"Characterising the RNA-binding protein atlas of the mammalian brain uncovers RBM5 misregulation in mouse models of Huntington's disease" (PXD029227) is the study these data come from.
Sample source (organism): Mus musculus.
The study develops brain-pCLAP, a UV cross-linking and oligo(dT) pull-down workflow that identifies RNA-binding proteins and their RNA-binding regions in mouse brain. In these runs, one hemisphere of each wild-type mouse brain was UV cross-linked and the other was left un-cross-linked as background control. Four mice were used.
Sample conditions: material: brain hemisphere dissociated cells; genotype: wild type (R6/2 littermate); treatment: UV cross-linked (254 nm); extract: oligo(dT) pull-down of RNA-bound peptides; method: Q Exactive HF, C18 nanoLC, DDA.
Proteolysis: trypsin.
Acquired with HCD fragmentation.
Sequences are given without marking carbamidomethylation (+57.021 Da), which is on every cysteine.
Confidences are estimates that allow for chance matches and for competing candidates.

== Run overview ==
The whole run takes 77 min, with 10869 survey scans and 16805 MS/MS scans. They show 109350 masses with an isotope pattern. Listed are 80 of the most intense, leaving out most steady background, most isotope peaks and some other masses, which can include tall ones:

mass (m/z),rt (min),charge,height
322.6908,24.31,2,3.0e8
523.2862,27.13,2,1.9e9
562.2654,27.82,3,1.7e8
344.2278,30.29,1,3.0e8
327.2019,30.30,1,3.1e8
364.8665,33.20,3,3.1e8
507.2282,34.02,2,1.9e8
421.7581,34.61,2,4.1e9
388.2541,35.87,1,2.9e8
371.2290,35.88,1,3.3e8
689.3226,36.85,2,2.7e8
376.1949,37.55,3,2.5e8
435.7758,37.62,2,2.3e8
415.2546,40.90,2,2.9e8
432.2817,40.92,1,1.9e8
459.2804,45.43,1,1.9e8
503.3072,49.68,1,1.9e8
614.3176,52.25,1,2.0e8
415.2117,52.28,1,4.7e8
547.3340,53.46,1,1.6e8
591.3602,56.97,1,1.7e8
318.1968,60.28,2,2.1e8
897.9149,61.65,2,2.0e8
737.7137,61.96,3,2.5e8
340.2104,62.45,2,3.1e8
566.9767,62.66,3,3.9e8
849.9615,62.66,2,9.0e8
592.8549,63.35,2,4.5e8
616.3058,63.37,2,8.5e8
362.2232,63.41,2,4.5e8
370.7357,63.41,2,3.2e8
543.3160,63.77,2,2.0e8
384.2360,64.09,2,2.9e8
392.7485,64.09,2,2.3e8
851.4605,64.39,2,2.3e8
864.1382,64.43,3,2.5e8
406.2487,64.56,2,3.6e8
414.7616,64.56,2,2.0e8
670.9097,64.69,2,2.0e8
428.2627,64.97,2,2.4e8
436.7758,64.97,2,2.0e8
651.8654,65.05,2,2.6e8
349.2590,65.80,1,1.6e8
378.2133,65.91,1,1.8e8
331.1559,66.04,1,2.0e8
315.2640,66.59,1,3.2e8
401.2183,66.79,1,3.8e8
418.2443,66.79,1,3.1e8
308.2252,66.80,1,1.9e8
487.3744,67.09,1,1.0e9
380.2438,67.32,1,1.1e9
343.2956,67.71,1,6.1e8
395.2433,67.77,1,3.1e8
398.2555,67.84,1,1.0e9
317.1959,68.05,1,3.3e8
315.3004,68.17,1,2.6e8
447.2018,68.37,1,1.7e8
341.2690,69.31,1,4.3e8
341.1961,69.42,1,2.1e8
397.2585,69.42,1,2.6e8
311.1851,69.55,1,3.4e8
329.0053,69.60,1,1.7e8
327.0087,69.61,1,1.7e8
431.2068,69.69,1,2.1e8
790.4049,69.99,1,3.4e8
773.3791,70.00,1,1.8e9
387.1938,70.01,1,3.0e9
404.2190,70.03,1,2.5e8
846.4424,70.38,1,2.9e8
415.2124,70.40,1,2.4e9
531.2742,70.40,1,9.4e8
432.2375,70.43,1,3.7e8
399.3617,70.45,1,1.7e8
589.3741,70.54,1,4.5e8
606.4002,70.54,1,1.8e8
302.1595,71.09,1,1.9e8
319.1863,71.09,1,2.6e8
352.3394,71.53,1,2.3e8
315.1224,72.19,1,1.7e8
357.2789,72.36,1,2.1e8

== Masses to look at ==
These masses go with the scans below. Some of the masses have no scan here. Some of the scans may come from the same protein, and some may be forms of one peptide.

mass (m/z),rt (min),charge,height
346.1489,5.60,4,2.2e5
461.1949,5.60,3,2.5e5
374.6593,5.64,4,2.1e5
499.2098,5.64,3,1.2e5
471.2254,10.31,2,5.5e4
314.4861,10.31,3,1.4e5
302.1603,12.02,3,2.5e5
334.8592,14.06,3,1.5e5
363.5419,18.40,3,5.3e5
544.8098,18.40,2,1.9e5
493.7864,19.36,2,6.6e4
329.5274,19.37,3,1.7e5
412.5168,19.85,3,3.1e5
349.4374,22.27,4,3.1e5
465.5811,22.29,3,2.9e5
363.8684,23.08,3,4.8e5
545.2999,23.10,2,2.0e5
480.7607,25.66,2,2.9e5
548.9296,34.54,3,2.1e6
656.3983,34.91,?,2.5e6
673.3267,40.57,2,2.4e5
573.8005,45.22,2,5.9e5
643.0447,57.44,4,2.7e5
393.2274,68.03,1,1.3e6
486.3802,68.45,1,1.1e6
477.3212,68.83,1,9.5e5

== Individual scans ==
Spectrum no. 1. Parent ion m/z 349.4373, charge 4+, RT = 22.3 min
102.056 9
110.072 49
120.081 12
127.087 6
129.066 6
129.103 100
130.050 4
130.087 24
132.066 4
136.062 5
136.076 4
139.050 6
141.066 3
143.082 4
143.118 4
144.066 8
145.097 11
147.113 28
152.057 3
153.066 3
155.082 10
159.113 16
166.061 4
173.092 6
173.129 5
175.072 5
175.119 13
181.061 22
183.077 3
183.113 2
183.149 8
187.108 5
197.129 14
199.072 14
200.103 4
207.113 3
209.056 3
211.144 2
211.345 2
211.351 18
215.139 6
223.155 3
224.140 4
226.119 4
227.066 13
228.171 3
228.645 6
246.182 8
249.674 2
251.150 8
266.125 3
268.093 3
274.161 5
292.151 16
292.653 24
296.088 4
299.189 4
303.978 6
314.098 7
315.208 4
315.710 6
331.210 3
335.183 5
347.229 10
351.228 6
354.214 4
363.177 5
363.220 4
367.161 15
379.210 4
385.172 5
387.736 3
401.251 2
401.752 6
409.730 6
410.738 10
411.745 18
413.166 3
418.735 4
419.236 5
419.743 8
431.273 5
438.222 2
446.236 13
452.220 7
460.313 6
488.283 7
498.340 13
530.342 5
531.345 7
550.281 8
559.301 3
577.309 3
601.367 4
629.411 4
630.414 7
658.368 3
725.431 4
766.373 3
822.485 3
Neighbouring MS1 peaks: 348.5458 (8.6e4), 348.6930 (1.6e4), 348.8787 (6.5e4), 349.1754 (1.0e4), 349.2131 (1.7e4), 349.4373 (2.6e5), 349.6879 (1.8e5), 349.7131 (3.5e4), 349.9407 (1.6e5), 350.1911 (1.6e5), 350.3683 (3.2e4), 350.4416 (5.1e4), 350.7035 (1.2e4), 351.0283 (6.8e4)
Likeliest peptide: EDSQIPGAHLTVK 0.99
Protein: a variant or close relative of Heterogeneous nuclear ribonucleoprotein A1 (Hnrnpa1, P49312)
Peak assignments: a1+ = 102.056, H immonium = 110.072, y1-H2O+ = 129.103, y1-NH3+ = 130.087, y1+ = 147.113, internal PGA = 226.119, b2-H2O+ = 227.066, y2-H2O+ = 228.171, y2+ = 246.182, internal GAH = 266.125, y5++ = 299.189, b3-H2O+ = 314.098, y3+ = 347.229, y7-H2O++ = 354.214, internal PGAH = 363.177, y7++ = 363.220, internal GAHL = 379.210, y8++ = 411.745, y4+ = 460.313, internal PGAHLT = 577.309, y7+ = 725.431, y8+ = 822.485

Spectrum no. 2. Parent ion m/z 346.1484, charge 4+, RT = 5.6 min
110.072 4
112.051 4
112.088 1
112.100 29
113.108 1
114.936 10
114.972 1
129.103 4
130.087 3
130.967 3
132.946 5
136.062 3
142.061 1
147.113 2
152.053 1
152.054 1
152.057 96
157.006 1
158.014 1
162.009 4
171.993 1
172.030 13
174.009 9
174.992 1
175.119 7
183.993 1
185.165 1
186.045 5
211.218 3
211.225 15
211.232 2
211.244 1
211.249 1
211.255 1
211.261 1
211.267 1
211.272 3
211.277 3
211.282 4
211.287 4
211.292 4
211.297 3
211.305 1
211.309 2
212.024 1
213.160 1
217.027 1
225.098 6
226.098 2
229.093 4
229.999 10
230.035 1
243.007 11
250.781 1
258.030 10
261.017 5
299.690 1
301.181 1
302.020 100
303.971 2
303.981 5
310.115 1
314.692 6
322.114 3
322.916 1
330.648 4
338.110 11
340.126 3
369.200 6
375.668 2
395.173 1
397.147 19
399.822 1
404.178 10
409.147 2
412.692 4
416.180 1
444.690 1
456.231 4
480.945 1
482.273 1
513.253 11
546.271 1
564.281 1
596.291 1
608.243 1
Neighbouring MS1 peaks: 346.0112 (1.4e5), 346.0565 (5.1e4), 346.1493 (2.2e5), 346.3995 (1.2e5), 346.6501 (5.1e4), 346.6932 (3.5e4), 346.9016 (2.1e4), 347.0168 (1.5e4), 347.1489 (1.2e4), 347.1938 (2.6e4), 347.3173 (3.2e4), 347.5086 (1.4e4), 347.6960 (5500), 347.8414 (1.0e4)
Likeliest peptide: SHDGPGGNM[Oxidation]GSGHR 0.90
Protein: Serine/threonine-protein phosphatase 1 regulatory subunit 10 (Ppp1r10, Q80W00)
Peak assignments: H immonium = 110.072, R-NH3 immonium = 112.088, y1+ = 175.119, b2+ = 225.098, b3-H2O+ = 322.114, y6++ = 330.648, b3+ = 340.126, y3+ = 369.200, b4+ = 397.147, y9-CH4SO++ = 412.692, y8++ = 416.180, y9++ = 444.690, y4+ = 456.231, y5+ = 513.253, y6-CH4SO+ = 596.291, b7+ = 608.243

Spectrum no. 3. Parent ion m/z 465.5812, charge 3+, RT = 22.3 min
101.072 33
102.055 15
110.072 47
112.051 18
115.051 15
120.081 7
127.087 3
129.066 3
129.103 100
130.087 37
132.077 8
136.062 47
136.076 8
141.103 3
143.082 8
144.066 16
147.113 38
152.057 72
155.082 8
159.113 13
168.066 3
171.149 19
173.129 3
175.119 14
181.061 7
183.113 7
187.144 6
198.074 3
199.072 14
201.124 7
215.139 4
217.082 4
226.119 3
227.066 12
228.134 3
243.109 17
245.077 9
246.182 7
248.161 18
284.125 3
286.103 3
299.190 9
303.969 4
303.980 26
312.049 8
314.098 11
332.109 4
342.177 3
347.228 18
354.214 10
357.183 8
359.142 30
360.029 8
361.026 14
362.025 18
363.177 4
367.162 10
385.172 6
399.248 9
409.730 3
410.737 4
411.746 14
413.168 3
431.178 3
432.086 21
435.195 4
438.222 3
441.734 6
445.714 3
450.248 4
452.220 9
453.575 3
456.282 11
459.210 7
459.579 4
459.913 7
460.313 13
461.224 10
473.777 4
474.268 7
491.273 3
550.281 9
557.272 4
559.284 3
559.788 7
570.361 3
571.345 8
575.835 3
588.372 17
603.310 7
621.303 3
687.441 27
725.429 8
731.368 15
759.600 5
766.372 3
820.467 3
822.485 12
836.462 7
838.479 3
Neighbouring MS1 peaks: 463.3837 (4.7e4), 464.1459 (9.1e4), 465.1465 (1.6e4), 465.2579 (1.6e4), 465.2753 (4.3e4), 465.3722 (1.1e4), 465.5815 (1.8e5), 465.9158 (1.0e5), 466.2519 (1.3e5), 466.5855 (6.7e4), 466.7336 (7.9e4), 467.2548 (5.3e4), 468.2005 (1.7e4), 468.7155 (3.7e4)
The same neutral mass as scan 1, in a different charge state and at about the same time. The peaks in common include scan 1's y1+, y2+, y3+, y4+, y5++, y7+, y8+ and y8++.
Likeliest peptide: EDSQIPGAHLTVK 0.99
Protein: a variant or close relative of Heterogeneous nuclear ribonucleoprotein A1 (Hnrnpa1, P49312)
Peak assignments: Q immonium = 101.072, a1+ = 102.055, H immonium = 110.072, y1-H2O+ = 129.103, y1-NH3+ = 130.087, y1+ = 147.113, a2+ = 217.082, internal PGA = 226.119, b2-H2O+ = 227.066, b2+ = 245.077, y2+ = 246.182, y5++ = 299.190, b3-H2O+ = 314.098, b3+ = 332.109, y3+ = 347.228, y7-H2O++ = 354.214, internal PGAH = 363.177, y8++ = 411.746, b9-H2O++ = 459.210, precursor-H2O+++ = 459.579, y4+ = 460.313, y11++ = 575.835, y7+ = 725.429, y8+ = 822.485

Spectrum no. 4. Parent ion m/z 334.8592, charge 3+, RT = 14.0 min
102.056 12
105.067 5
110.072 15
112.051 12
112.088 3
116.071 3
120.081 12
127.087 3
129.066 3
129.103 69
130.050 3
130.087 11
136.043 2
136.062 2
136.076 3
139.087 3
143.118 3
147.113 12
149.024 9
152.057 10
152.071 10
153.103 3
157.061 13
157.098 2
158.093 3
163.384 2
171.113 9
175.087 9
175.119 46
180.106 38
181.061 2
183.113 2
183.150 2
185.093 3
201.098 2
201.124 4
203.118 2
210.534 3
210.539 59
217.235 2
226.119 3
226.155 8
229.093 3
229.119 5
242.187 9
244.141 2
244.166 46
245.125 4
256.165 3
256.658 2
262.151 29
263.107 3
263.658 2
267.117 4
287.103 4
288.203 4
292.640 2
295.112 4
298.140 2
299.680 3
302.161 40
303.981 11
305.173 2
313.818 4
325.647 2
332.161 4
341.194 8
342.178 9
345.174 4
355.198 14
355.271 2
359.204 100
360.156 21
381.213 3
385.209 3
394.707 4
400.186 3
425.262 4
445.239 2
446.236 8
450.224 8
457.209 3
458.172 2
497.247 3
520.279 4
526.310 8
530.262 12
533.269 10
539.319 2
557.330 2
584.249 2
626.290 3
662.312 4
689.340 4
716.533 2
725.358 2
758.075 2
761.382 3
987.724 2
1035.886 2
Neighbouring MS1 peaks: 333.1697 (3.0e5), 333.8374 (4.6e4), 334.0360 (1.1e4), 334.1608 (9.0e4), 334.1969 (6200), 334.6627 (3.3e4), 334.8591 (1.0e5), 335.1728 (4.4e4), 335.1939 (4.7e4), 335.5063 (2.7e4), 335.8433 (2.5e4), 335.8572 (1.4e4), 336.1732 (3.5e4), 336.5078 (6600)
Likeliest peptide: LKVESSPSR 0.99
Protein: Receptor-type tyrosine-protein phosphatase-like N (Ptprn, Q60673)
Peak assignments: E immonium = 102.056, R-NH3 immonium = 112.088, y1-NH3+ = 158.093, y1+ = 175.119, y3++ = 180.106, b2+ = 242.187, y2-H2O+ = 244.141, y2-NH3+ = 245.125, y2+ = 262.151, y3-H2O+ = 341.194, y3-NH3+ = 342.178, y3+ = 359.204, y8++ = 445.239, y4+ = 446.236, y5+ = 533.269, b5-H2O+ = 539.319, b5+ = 557.330, y6+ = 662.312, y7+ = 761.382

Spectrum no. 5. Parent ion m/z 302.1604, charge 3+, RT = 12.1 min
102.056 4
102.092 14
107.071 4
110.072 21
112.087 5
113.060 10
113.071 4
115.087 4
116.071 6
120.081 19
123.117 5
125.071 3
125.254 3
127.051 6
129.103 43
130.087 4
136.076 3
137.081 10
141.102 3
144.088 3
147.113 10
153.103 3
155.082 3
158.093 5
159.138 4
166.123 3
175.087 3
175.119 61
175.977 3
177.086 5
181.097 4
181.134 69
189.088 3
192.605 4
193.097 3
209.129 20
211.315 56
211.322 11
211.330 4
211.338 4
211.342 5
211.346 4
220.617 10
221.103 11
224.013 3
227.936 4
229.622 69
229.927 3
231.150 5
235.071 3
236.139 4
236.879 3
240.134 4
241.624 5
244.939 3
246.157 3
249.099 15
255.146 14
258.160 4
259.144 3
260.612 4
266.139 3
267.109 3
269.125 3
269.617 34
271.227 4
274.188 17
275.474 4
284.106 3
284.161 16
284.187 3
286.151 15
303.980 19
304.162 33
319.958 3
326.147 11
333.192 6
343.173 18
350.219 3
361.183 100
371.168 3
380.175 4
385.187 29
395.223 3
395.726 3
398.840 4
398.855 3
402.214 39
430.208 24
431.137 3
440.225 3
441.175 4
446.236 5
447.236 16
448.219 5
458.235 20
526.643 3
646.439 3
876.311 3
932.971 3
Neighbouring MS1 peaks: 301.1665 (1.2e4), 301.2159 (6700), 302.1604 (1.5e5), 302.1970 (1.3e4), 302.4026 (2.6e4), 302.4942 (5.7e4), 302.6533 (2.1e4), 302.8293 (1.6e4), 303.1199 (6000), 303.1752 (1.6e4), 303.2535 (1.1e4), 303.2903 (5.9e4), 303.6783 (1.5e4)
Likeliest peptide: KFGNPGER 0.99
Protein: Probable ATP-dependent RNA helicase DDX17 (Ddx17, Q501J6)
Peak assignments: E immonium = 102.056, R-NH3 immonium = 112.087, F immonium = 120.081, y1-NH3+ = 158.093, y1+ = 175.119, y3++ = 181.097, y4-H2O++ = 220.617, y4++ = 229.622, b2-H2O+ = 258.160, b2-NH3+ = 259.144, internal GNP = 269.125, y2-H2O+ = 286.151, y2+ = 304.162, internal GNPG = 326.147, b3+ = 333.192, y3-H2O+ = 343.173, y3+ = 361.183, y7-NH3++ = 380.175, b4-NH3+ = 430.208, y4-H2O+ = 440.225, b4+ = 447.236, y4+ = 458.235

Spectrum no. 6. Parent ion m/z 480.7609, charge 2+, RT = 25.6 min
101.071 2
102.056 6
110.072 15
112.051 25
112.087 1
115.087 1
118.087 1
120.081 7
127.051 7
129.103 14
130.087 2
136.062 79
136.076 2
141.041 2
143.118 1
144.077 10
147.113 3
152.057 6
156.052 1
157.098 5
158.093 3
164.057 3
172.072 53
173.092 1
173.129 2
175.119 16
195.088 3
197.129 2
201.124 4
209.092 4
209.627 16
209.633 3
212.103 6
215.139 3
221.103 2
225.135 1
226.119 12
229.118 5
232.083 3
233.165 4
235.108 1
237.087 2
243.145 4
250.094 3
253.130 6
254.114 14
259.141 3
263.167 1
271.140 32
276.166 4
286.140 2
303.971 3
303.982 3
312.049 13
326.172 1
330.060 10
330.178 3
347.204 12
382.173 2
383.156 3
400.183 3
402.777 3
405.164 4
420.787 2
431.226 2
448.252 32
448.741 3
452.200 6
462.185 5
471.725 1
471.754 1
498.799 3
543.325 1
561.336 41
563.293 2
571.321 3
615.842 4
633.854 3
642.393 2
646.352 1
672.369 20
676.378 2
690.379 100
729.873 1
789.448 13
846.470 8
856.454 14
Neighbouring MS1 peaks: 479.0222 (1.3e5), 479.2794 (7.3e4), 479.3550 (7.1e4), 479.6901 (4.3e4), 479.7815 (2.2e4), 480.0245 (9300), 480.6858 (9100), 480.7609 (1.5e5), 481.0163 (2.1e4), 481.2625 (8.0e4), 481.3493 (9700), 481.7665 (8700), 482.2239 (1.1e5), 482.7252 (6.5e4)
Likeliest peptide: NGVELTATR 0.99
Protein: Neuroplastin (Nptn, P97300)
Peak assignments: E immonium = 102.056, R-NH3 immonium = 112.087, internal GV-CO = 129.103, a2+ = 144.077, internal GV = 157.098, y1-NH3+ = 158.093, b2+ = 172.072, internal TA = 173.092, y1+ = 175.119, internal LT-H2O = 197.129, internal VE-CO = 201.124, internal LT = 215.139, internal VE = 229.118, a3+ = 243.145, b3-H2O+ = 253.130, b3-NH3+ = 254.114, y2-NH3+ = 259.141, b3+ = 271.140, y2+ = 276.166, internal GVE = 286.140, y3-NH3+ = 330.178, y3+ = 347.204, b4-H2O+ = 382.173, b4-NH3+ = 383.156, b4+ = 400.183, y4-NH3+ = 431.226, y4+ = 448.252, precursor-H2O++ = 471.754, y5-H2O+ = 543.325, y5+ = 561.336, y6-H2O+ = 672.369, y6+ = 690.379, y7+ = 789.448, y8+ = 846.470

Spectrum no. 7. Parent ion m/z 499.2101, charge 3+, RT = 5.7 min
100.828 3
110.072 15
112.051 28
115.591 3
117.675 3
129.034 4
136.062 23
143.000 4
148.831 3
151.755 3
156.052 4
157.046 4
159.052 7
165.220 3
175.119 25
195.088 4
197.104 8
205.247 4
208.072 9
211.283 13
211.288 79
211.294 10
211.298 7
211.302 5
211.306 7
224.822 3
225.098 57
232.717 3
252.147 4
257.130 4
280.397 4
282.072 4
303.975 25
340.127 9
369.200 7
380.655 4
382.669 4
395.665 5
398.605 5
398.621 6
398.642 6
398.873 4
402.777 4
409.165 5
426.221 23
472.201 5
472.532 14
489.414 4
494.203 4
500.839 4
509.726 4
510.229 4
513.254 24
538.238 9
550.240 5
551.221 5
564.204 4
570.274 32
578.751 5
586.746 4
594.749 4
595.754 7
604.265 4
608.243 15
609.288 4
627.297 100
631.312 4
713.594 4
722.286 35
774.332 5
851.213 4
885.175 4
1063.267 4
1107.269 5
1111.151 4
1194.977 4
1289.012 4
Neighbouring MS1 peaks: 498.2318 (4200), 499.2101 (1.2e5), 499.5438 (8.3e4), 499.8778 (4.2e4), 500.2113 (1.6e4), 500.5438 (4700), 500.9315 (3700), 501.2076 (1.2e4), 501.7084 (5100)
Likeliest peptide: SHDGPGGNM[Oxidation]GGSGGHR 0.99
Protein: Serine/threonine-protein phosphatase 1 regulatory subunit 10 (Ppp1r10, Q80W00)
Peak assignments: H immonium = 110.072, y1+ = 175.119, internal GH = 195.088, a2+ = 197.104, b2+ = 225.098, y5++ = 257.130, b3+ = 340.127, y3+ = 369.200, y4+ = 426.221, b5+ = 494.203, y5+ = 513.254, y12++ = 550.240, b6+ = 551.221, y6+ = 570.274, y13++ = 578.751, b7+ = 608.243, y7-H2O+ = 609.288, y7+ = 627.297, b8+ = 722.286, y8+ = 774.332

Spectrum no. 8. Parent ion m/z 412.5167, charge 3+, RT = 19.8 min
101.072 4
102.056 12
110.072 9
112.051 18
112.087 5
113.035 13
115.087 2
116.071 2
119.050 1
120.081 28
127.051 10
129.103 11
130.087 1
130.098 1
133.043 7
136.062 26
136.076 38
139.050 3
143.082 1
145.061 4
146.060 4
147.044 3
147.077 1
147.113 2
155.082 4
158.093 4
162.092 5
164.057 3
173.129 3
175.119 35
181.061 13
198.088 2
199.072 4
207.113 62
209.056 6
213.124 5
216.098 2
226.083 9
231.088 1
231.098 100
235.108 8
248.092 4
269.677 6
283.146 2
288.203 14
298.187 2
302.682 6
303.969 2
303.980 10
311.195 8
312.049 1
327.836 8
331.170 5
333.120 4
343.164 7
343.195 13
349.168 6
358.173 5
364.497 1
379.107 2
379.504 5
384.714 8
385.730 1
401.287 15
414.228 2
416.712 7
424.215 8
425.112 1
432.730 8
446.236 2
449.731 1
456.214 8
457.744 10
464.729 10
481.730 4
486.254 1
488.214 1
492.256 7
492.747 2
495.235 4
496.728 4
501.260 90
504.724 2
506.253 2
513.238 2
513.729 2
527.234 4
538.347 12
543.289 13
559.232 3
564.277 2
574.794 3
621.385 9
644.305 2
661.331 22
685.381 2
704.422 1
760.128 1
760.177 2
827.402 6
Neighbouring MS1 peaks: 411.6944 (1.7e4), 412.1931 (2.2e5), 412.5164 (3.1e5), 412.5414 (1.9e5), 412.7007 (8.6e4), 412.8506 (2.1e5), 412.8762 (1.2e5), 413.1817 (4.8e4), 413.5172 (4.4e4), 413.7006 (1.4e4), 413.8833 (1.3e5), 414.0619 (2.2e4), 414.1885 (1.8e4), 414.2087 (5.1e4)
Likeliest peptide: ENCM[Oxidation]M[Oxidation]HLLR 0.99
Protein: Active breakpoint cluster region-related protein (Abr, Q5SSL4)
Peak assignments: a1+ = 102.056, H immonium = 110.072, R-NH3 immonium = 112.087, C(cam) immonium = 133.043, y1-NH3+ = 158.093, y1+ = 175.119, a2+ = 216.098, b2-H2O+ = 226.083, y4++ = 269.677, y2+ = 288.203, y5-CH4SO++ = 311.195, y5++ = 343.195, y6-CH4SO++ = 384.714, y3+ = 401.287, y6++ = 416.712, y7-CH4SO++ = 464.729, y7-NH3++ = 488.214, y7++ = 496.728, y4+ = 538.347, y5-CH4SO+ = 621.385, y5+ = 685.381

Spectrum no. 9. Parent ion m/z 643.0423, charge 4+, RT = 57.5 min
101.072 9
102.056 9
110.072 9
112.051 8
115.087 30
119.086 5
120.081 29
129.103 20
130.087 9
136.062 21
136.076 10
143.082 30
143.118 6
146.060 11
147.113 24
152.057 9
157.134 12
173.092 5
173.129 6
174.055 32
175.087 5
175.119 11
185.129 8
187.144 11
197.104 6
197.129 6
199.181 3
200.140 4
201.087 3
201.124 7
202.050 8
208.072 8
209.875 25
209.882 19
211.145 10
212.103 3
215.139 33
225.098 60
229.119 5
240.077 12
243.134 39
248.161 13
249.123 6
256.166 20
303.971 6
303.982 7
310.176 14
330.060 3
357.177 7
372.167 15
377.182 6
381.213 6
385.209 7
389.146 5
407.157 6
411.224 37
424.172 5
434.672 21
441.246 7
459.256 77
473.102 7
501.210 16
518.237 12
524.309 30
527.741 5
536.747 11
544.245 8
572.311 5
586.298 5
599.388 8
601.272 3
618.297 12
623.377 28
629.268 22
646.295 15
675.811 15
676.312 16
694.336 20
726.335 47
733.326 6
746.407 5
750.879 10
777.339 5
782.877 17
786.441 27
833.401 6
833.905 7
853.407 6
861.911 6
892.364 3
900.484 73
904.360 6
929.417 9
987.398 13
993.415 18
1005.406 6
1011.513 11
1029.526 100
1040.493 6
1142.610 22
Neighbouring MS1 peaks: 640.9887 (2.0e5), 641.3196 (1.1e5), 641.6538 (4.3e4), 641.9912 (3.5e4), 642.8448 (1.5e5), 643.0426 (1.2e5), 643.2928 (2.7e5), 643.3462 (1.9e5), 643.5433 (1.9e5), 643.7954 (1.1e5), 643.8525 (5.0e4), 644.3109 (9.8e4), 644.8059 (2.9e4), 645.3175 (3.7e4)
Likeliest peptide: SHFEQW[Dioxidation]GTLTDCVVM[Oxidation]RDPNTK 0.90
Protein: Heterogeneous nuclear ribonucleoprotein A1 (Hnrnpa1, P49312)
Peak assignments: Q immonium = 101.072, E immonium = 102.056, H immonium = 110.072, F immonium = 120.081, y1-H2O+ = 129.103, y1-NH3+ = 130.087, y1+ = 147.113, y3-NH3++ = 173.092, a2+ = 197.104, b2+ = 225.098, y2+ = 248.161, b3+ = 372.167, b6++ = 424.172, y4-H2O+ = 441.246, y4+ = 459.256, b4+ = 501.210, internal VM[Oxidation]RD = 518.237, y10-CH4SO++ = 586.298, b10-H2O++ = 601.272, y10++ = 618.297, b5+ = 629.268, y11++ = 675.811, y11++ isotope = 676.312, y12-CH4SO++ = 694.336, y12++ = 726.335, y18+++ = 733.326, y13-CH4SO++ = 750.879, y13++ = 782.877, y14++ = 833.401, y14++ isotope = 833.905, y15++ = 861.911, b7+ = 904.360, b8-H2O+ = 987.398, b8+ = 1005.406

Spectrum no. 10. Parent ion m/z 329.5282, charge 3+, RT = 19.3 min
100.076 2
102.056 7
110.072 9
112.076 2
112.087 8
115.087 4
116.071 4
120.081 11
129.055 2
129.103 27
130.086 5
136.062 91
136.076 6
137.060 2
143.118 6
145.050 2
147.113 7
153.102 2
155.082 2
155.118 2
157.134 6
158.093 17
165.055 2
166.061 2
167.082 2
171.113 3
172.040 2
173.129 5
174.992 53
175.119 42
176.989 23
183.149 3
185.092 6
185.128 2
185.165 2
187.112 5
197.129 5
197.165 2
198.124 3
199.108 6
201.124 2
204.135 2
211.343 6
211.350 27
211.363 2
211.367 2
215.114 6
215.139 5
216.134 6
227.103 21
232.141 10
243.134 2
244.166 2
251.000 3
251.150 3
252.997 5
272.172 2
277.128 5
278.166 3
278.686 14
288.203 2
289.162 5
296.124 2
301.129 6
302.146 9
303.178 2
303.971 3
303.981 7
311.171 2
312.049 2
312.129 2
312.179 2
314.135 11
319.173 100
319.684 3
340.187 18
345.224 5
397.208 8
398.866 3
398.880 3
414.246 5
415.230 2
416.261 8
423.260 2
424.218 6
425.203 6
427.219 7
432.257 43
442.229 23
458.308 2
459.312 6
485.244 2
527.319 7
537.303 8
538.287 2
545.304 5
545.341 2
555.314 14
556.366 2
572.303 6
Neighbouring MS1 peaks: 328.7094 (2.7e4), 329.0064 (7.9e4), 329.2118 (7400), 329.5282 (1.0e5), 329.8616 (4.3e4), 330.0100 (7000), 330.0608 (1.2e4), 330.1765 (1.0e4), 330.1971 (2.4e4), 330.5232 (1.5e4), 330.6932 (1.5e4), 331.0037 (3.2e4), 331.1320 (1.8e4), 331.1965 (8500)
Likeliest peptide: KSPEIISGR 0.99
Protein: Mitochondrial pyruvate carrier 1 (Mpc1, P63030)
Peak assignments: E immonium = 102.056, R-NH3 immonium = 112.087, y1-NH3+ = 158.093, y1+ = 175.119, b2-H2O+ = 198.124, b2-NH3+ = 199.108, y2-NH3+ = 215.114, b2+ = 216.134, y2+ = 232.141, internal SPE-H2O = 296.124, y3-NH3+ = 302.146, internal SPE = 314.135, y3+ = 319.173, internal PEI = 340.187, y4-H2O+ = 414.246, y4-NH3+ = 415.230, b4-H2O+ = 424.218, b4-NH3+ = 425.203, internal SPEI = 427.219, y4+ = 432.257, b4+ = 442.229, a5+ = 527.319, b5-H2O+ = 537.303, b5-NH3+ = 538.287, y5+ = 545.341, b5+ = 555.314

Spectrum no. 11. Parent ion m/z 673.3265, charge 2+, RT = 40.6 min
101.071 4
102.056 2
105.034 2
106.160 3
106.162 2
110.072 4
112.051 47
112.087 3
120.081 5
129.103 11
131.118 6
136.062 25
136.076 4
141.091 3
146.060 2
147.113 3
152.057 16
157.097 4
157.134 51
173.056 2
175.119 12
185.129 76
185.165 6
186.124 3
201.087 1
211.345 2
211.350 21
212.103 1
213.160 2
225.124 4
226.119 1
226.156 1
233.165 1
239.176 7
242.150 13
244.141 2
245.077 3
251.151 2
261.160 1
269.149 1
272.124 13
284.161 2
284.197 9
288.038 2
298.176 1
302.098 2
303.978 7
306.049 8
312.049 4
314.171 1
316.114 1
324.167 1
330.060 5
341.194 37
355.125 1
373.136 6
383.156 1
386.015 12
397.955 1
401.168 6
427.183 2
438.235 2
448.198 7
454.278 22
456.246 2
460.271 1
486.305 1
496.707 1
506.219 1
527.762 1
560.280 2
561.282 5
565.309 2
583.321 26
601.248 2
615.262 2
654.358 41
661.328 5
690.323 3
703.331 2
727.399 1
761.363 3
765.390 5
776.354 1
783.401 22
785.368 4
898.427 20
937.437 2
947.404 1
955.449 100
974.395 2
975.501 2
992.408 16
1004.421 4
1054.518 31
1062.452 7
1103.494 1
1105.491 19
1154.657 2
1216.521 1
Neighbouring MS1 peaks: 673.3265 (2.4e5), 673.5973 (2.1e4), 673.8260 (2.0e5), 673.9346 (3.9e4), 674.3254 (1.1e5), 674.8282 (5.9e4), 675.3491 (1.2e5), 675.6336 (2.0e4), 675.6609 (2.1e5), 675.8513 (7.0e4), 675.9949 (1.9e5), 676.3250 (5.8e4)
Likeliest peptide: ALVGDEAELP[Oxidation]CR 0.90
Protein: Myelin-oligodendrocyte glycoprotein (Mog, Q61885)
Peak assignments: E immonium = 102.056, R-NH3 immonium = 112.087, a2+ = 157.134, y1+ = 175.119, b2+ = 185.129, internal VGD = 272.124, b3+ = 284.197, internal GDE = 302.098, internal AEL = 314.171, internal DEA = 316.114, internal GDEA = 373.136, internal VGDE = 401.168, b5-H2O+ = 438.235, y3+ = 448.198, b5+ = 456.246, y4+ = 561.282, y5+ = 690.323, y6+ = 761.363, b8+ = 785.368, y9+ = 1062.452

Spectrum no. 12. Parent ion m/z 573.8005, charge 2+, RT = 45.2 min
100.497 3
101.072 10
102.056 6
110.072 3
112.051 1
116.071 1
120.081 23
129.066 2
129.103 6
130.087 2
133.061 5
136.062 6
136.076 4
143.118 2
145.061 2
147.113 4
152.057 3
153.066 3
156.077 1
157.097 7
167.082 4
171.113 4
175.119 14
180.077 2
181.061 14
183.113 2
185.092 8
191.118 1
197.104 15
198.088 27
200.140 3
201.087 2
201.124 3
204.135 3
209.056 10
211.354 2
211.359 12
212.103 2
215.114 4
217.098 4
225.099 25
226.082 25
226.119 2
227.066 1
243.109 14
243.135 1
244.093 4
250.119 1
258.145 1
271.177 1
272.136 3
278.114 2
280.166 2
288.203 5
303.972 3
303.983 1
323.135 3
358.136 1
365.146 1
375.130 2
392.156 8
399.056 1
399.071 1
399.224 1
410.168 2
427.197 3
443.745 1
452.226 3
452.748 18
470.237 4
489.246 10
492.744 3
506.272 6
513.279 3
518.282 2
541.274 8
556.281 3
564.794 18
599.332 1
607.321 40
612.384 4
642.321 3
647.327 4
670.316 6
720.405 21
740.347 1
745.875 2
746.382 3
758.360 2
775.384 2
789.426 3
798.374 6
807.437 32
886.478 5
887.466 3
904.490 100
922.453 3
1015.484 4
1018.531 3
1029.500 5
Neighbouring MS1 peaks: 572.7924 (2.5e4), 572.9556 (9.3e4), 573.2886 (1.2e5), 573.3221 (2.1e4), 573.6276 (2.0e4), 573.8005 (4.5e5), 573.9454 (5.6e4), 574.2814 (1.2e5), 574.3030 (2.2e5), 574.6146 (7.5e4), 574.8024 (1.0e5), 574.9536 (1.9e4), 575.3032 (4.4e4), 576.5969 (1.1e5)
Likeliest peptide: QNPSITW[Dioxidation]IR 0.90
Protein: Neuroplastin (Nptn, P97300)
Peak assignments: a1+ = 101.072, internal PS-CO = 157.097, internal PS-H2O = 167.082, y1+ = 175.119, internal SI-H2O = 183.113, internal PS = 185.092, internal SI = 201.124, internal NP = 212.103, a2+ = 215.114, b2-H2O+ = 225.099, b2-NH3+ = 226.082, b2+ = 243.109, y2-NH3+ = 271.177, y2+ = 288.203, b3-NH3+ = 323.135, internal PSIT = 399.224, b4-NH3+ = 410.168, b4+ = 427.197, y7-H2O++ = 443.745, y7++ = 452.748, y3-NH3+ = 489.246, y3+ = 506.272, precursor-H2O++ = 564.794, y4+ = 607.321, y5+ = 720.405, y6-H2O+ = 789.426, y6+ = 807.437, y7-H2O+ = 886.478, y7-NH3+ = 887.466, y7+ = 904.490, y8+ = 1018.531

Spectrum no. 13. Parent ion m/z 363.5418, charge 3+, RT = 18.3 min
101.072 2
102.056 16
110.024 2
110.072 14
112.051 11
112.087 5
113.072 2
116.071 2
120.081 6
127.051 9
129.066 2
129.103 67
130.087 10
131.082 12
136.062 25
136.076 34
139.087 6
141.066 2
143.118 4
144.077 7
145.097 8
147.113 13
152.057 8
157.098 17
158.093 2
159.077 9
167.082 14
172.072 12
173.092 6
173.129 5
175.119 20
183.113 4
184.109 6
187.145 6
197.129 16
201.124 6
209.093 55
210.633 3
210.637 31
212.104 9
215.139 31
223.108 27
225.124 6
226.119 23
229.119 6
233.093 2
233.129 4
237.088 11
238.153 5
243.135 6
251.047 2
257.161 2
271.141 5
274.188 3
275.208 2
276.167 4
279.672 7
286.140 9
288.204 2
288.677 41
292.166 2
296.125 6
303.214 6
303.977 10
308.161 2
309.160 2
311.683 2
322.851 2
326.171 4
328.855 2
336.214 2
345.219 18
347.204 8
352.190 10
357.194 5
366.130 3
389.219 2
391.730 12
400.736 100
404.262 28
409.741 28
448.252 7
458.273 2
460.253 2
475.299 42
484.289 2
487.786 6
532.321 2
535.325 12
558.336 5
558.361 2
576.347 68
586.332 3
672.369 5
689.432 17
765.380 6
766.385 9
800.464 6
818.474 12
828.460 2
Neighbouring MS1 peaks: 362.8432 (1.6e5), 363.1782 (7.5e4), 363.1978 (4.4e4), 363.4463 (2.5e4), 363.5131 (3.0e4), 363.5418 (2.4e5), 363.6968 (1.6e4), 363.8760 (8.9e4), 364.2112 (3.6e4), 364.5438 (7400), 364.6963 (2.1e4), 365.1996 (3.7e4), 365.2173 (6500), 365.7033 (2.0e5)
Compared with scan 6, the neutral mass is about 128.10 Da heavier. The peaks in common include scan 6's b2+ and b3+. Moved by the same mass: scan 6's y1+ to 303.214 (y2+ here), y2+ to 404.262 (y3+ here), y3+ to 475.299 (y4+ here), y4+ to 576.347 (y5+ here), y5+ to 689.432 (y6+ here).
Likeliest peptide: NGVELTATRK 0.99
Protein: Neuroplastin (Nptn, P97300)
Peak assignments: E immonium = 102.056, R-NH3 immonium = 112.087, y1-H2O+ = 129.103, y1-NH3+ = 130.087, a2+ = 144.077, y1+ = 147.113, b2+ = 172.072, y4++ = 238.153, b3+ = 271.141, y5-H2O++ = 279.672, internal GVE = 286.140, y5++ = 288.677, y2+ = 303.214, y6-H2O++ = 336.214, y6++ = 345.219, y7-H2O++ = 400.736, y3+ = 404.262, y7++ = 409.741, y4-NH3+ = 458.273, y4+ = 475.299, y9++ = 487.786, y5-H2O+ = 558.336, y5+ = 576.347, y6+ = 689.432, y7-H2O+ = 800.464, y7+ = 818.474

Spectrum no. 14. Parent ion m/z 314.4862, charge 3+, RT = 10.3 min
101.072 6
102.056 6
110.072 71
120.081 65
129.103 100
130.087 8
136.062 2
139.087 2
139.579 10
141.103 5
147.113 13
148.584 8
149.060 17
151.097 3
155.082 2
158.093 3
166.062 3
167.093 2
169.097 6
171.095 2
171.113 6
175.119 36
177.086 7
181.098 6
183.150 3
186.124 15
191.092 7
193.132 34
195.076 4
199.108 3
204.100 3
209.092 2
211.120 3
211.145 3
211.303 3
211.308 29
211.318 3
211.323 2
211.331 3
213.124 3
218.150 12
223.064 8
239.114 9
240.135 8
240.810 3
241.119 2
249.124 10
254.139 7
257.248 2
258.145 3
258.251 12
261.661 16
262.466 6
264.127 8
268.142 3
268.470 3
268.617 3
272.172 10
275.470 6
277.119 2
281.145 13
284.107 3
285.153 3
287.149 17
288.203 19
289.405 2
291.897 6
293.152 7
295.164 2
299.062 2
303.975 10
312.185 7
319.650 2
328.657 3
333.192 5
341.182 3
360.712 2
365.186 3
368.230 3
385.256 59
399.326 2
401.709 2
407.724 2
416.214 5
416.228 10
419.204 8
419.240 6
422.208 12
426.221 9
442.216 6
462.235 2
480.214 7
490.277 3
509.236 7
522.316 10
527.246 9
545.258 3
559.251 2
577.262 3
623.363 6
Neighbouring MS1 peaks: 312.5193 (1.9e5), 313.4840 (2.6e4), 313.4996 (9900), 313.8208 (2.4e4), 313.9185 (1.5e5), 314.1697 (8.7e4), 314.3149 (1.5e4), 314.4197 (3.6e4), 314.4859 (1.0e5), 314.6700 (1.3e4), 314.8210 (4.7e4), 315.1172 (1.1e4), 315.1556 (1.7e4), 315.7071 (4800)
Likeliest peptide: GKFEDM[Oxidation]AK 0.99
Protein: High mobility group protein B1 (Hmgb1, P63158)
Peak assignments: E immonium = 102.056, F immonium = 120.081, y1-H2O+ = 129.103, y1-NH3+ = 130.087, y1+ = 147.113, b3-H2O++ = 158.093, b2-NH3+ = 169.097, b2+ = 186.124, y2+ = 218.150, precursor-CH4SO+++ = 293.152, b3+ = 333.192, y3+ = 365.186, y4-CH4SO+ = 416.214, b4+ = 462.235, y4+ = 480.214, y5-CH4SO+ = 545.258, b5-H2O+ = 559.251, b5+ = 577.262

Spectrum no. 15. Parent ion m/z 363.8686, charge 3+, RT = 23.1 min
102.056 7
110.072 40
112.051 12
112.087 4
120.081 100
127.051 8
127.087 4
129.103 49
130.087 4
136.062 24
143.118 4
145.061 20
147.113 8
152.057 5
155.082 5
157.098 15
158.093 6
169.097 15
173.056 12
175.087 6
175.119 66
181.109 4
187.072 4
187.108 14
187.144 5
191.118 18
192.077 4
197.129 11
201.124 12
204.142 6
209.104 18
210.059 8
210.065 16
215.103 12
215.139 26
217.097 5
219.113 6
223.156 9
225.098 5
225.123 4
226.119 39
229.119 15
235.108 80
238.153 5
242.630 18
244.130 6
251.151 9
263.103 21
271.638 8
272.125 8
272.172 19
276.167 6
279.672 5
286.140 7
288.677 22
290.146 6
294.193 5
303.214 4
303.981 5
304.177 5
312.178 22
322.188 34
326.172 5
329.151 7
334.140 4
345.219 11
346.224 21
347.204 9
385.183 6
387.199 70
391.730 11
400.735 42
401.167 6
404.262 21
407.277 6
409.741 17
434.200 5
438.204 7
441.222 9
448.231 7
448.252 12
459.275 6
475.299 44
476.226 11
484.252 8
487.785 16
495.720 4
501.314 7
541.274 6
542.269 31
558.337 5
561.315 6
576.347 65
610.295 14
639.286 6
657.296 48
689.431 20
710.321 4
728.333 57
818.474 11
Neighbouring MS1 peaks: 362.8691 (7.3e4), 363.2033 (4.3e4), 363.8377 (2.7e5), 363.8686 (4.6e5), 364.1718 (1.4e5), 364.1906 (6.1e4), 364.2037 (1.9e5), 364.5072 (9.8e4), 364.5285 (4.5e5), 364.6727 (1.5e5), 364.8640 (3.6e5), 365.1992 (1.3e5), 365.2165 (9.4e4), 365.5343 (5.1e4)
Against scan 13, this peptide measures about 0.98 Da heavier. The peaks in common include that scan's y4++, y5+, y5++, y6+, y6++, y7+, y7++ and y9++. Moved by the same mass: that scan's b2+ to 173.056, b3+ to 272.125.
Likeliest peptide: N[Deamidated]GVELTATRK 0.99
Protein: Neuroplastin (Nptn, P97300)
Peak assignments: E immonium = 102.056, R-NH3 immonium = 112.087, y1-H2O+ = 129.103, y1-NH3+ = 130.087, a2+ = 145.061, y1+ = 147.113, b2+ = 173.056, y4++ = 238.153, a3+ = 244.130, b3+ = 272.125, y5-H2O++ = 279.672, internal GVE = 286.140, y5++ = 288.677, y2+ = 303.214, y6++ = 345.219, y7-H2O++ = 400.735, b4+ = 401.167, y3+ = 404.262, y7++ = 409.741, y8++ = 459.275, y4+ = 475.299, y9++ = 487.785, y5-H2O+ = 558.337, y5+ = 576.347, y6+ = 689.431, y7+ = 818.474

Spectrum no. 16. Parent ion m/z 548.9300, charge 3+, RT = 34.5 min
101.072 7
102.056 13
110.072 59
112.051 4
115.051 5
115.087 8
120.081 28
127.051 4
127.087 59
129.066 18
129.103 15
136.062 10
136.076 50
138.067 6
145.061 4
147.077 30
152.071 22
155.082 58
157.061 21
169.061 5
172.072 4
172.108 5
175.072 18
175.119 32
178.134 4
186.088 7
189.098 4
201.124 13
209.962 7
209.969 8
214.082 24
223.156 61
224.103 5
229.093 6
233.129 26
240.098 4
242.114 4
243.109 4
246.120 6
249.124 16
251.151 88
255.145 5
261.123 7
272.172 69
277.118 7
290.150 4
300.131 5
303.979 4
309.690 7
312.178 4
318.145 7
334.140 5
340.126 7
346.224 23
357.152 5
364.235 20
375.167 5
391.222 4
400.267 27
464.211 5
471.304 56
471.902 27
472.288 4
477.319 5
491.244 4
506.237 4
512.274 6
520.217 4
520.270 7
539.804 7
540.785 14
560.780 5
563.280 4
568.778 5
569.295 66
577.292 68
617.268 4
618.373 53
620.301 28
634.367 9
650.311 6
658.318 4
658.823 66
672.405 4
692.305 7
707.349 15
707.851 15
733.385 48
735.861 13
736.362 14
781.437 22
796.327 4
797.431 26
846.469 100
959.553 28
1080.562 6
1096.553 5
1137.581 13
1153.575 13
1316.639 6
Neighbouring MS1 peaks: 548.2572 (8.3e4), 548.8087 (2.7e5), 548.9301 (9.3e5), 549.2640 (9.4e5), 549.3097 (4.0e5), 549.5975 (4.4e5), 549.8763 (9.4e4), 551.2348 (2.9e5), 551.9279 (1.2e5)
Likeliest peptide: not identified

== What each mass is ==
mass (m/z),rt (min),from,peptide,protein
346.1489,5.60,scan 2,SHDGPGGNM[Oxidation]GSGHR,Ppp1r10
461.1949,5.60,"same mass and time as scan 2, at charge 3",SHDGPGGNM[Oxidation]GSGHR,Ppp1r10
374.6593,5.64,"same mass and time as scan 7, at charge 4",SHDGPGGNM[Oxidation]GGSGGHR,Ppp1r10
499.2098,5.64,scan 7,SHDGPGGNM[Oxidation]GGSGGHR,Ppp1r10
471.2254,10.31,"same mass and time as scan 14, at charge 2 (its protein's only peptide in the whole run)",GKFEDM[Oxidation]AK,Hmgb1 (rests on one peptide)
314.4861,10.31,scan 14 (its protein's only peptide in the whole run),GKFEDM[Oxidation]AK,Hmgb1 (rests on one peptide)
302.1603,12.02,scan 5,KFGNPGER,Ddx17
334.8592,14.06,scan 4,LKVESSPSR,Ptprn
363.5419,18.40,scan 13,NGVELTATRK,Nptn
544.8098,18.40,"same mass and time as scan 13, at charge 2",NGVELTATRK,Nptn
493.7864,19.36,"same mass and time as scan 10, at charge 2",KSPEIISGR,Mpc1
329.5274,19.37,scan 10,KSPEIISGR,Mpc1
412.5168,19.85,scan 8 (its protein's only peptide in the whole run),ENCM[Oxidation]M[Oxidation]HLLR,Abr (rests on one peptide)
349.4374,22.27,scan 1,EDSQIPGAHLTVK,a variant or close relative of Hnrnpa1
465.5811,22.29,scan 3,EDSQIPGAHLTVK,a variant or close relative of Hnrnpa1
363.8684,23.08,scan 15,N[Deamidated]GVELTATRK,Nptn
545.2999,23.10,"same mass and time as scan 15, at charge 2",N[Deamidated]GVELTATRK,Nptn
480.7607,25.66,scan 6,NGVELTATR,Nptn
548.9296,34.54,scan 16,not assigned,-
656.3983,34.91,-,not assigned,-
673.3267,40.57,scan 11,ALVGDEAELP[Oxidation]CR,Mog
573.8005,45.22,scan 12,QNPSITW[Dioxidation]IR,Nptn
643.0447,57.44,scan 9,SHFEQW[Dioxidation]GTLTDCVVM[Oxidation]RDPNTK,Hnrnpa1
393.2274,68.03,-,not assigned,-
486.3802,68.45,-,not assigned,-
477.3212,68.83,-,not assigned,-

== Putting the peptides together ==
- Scans 1, 3 and 9: 2 peptides of Heterogeneous nuclear ribonucleoprotein A1 (Hnrnpa1, P49312) or of its close relatives.
- Scans 2 and 7: 2 peptides of Serine/threonine-protein phosphatase 1 regulatory subunit 10 (Ppp1r10, Q80W00). These scans cover residues 767-796 of its 888 residues.
- Scans 6, 12, 13 and 15: 3 peptides of Neuroplastin (Nptn, P97300). These scans cover residues 129-137 and 186-195 of its 397 residues.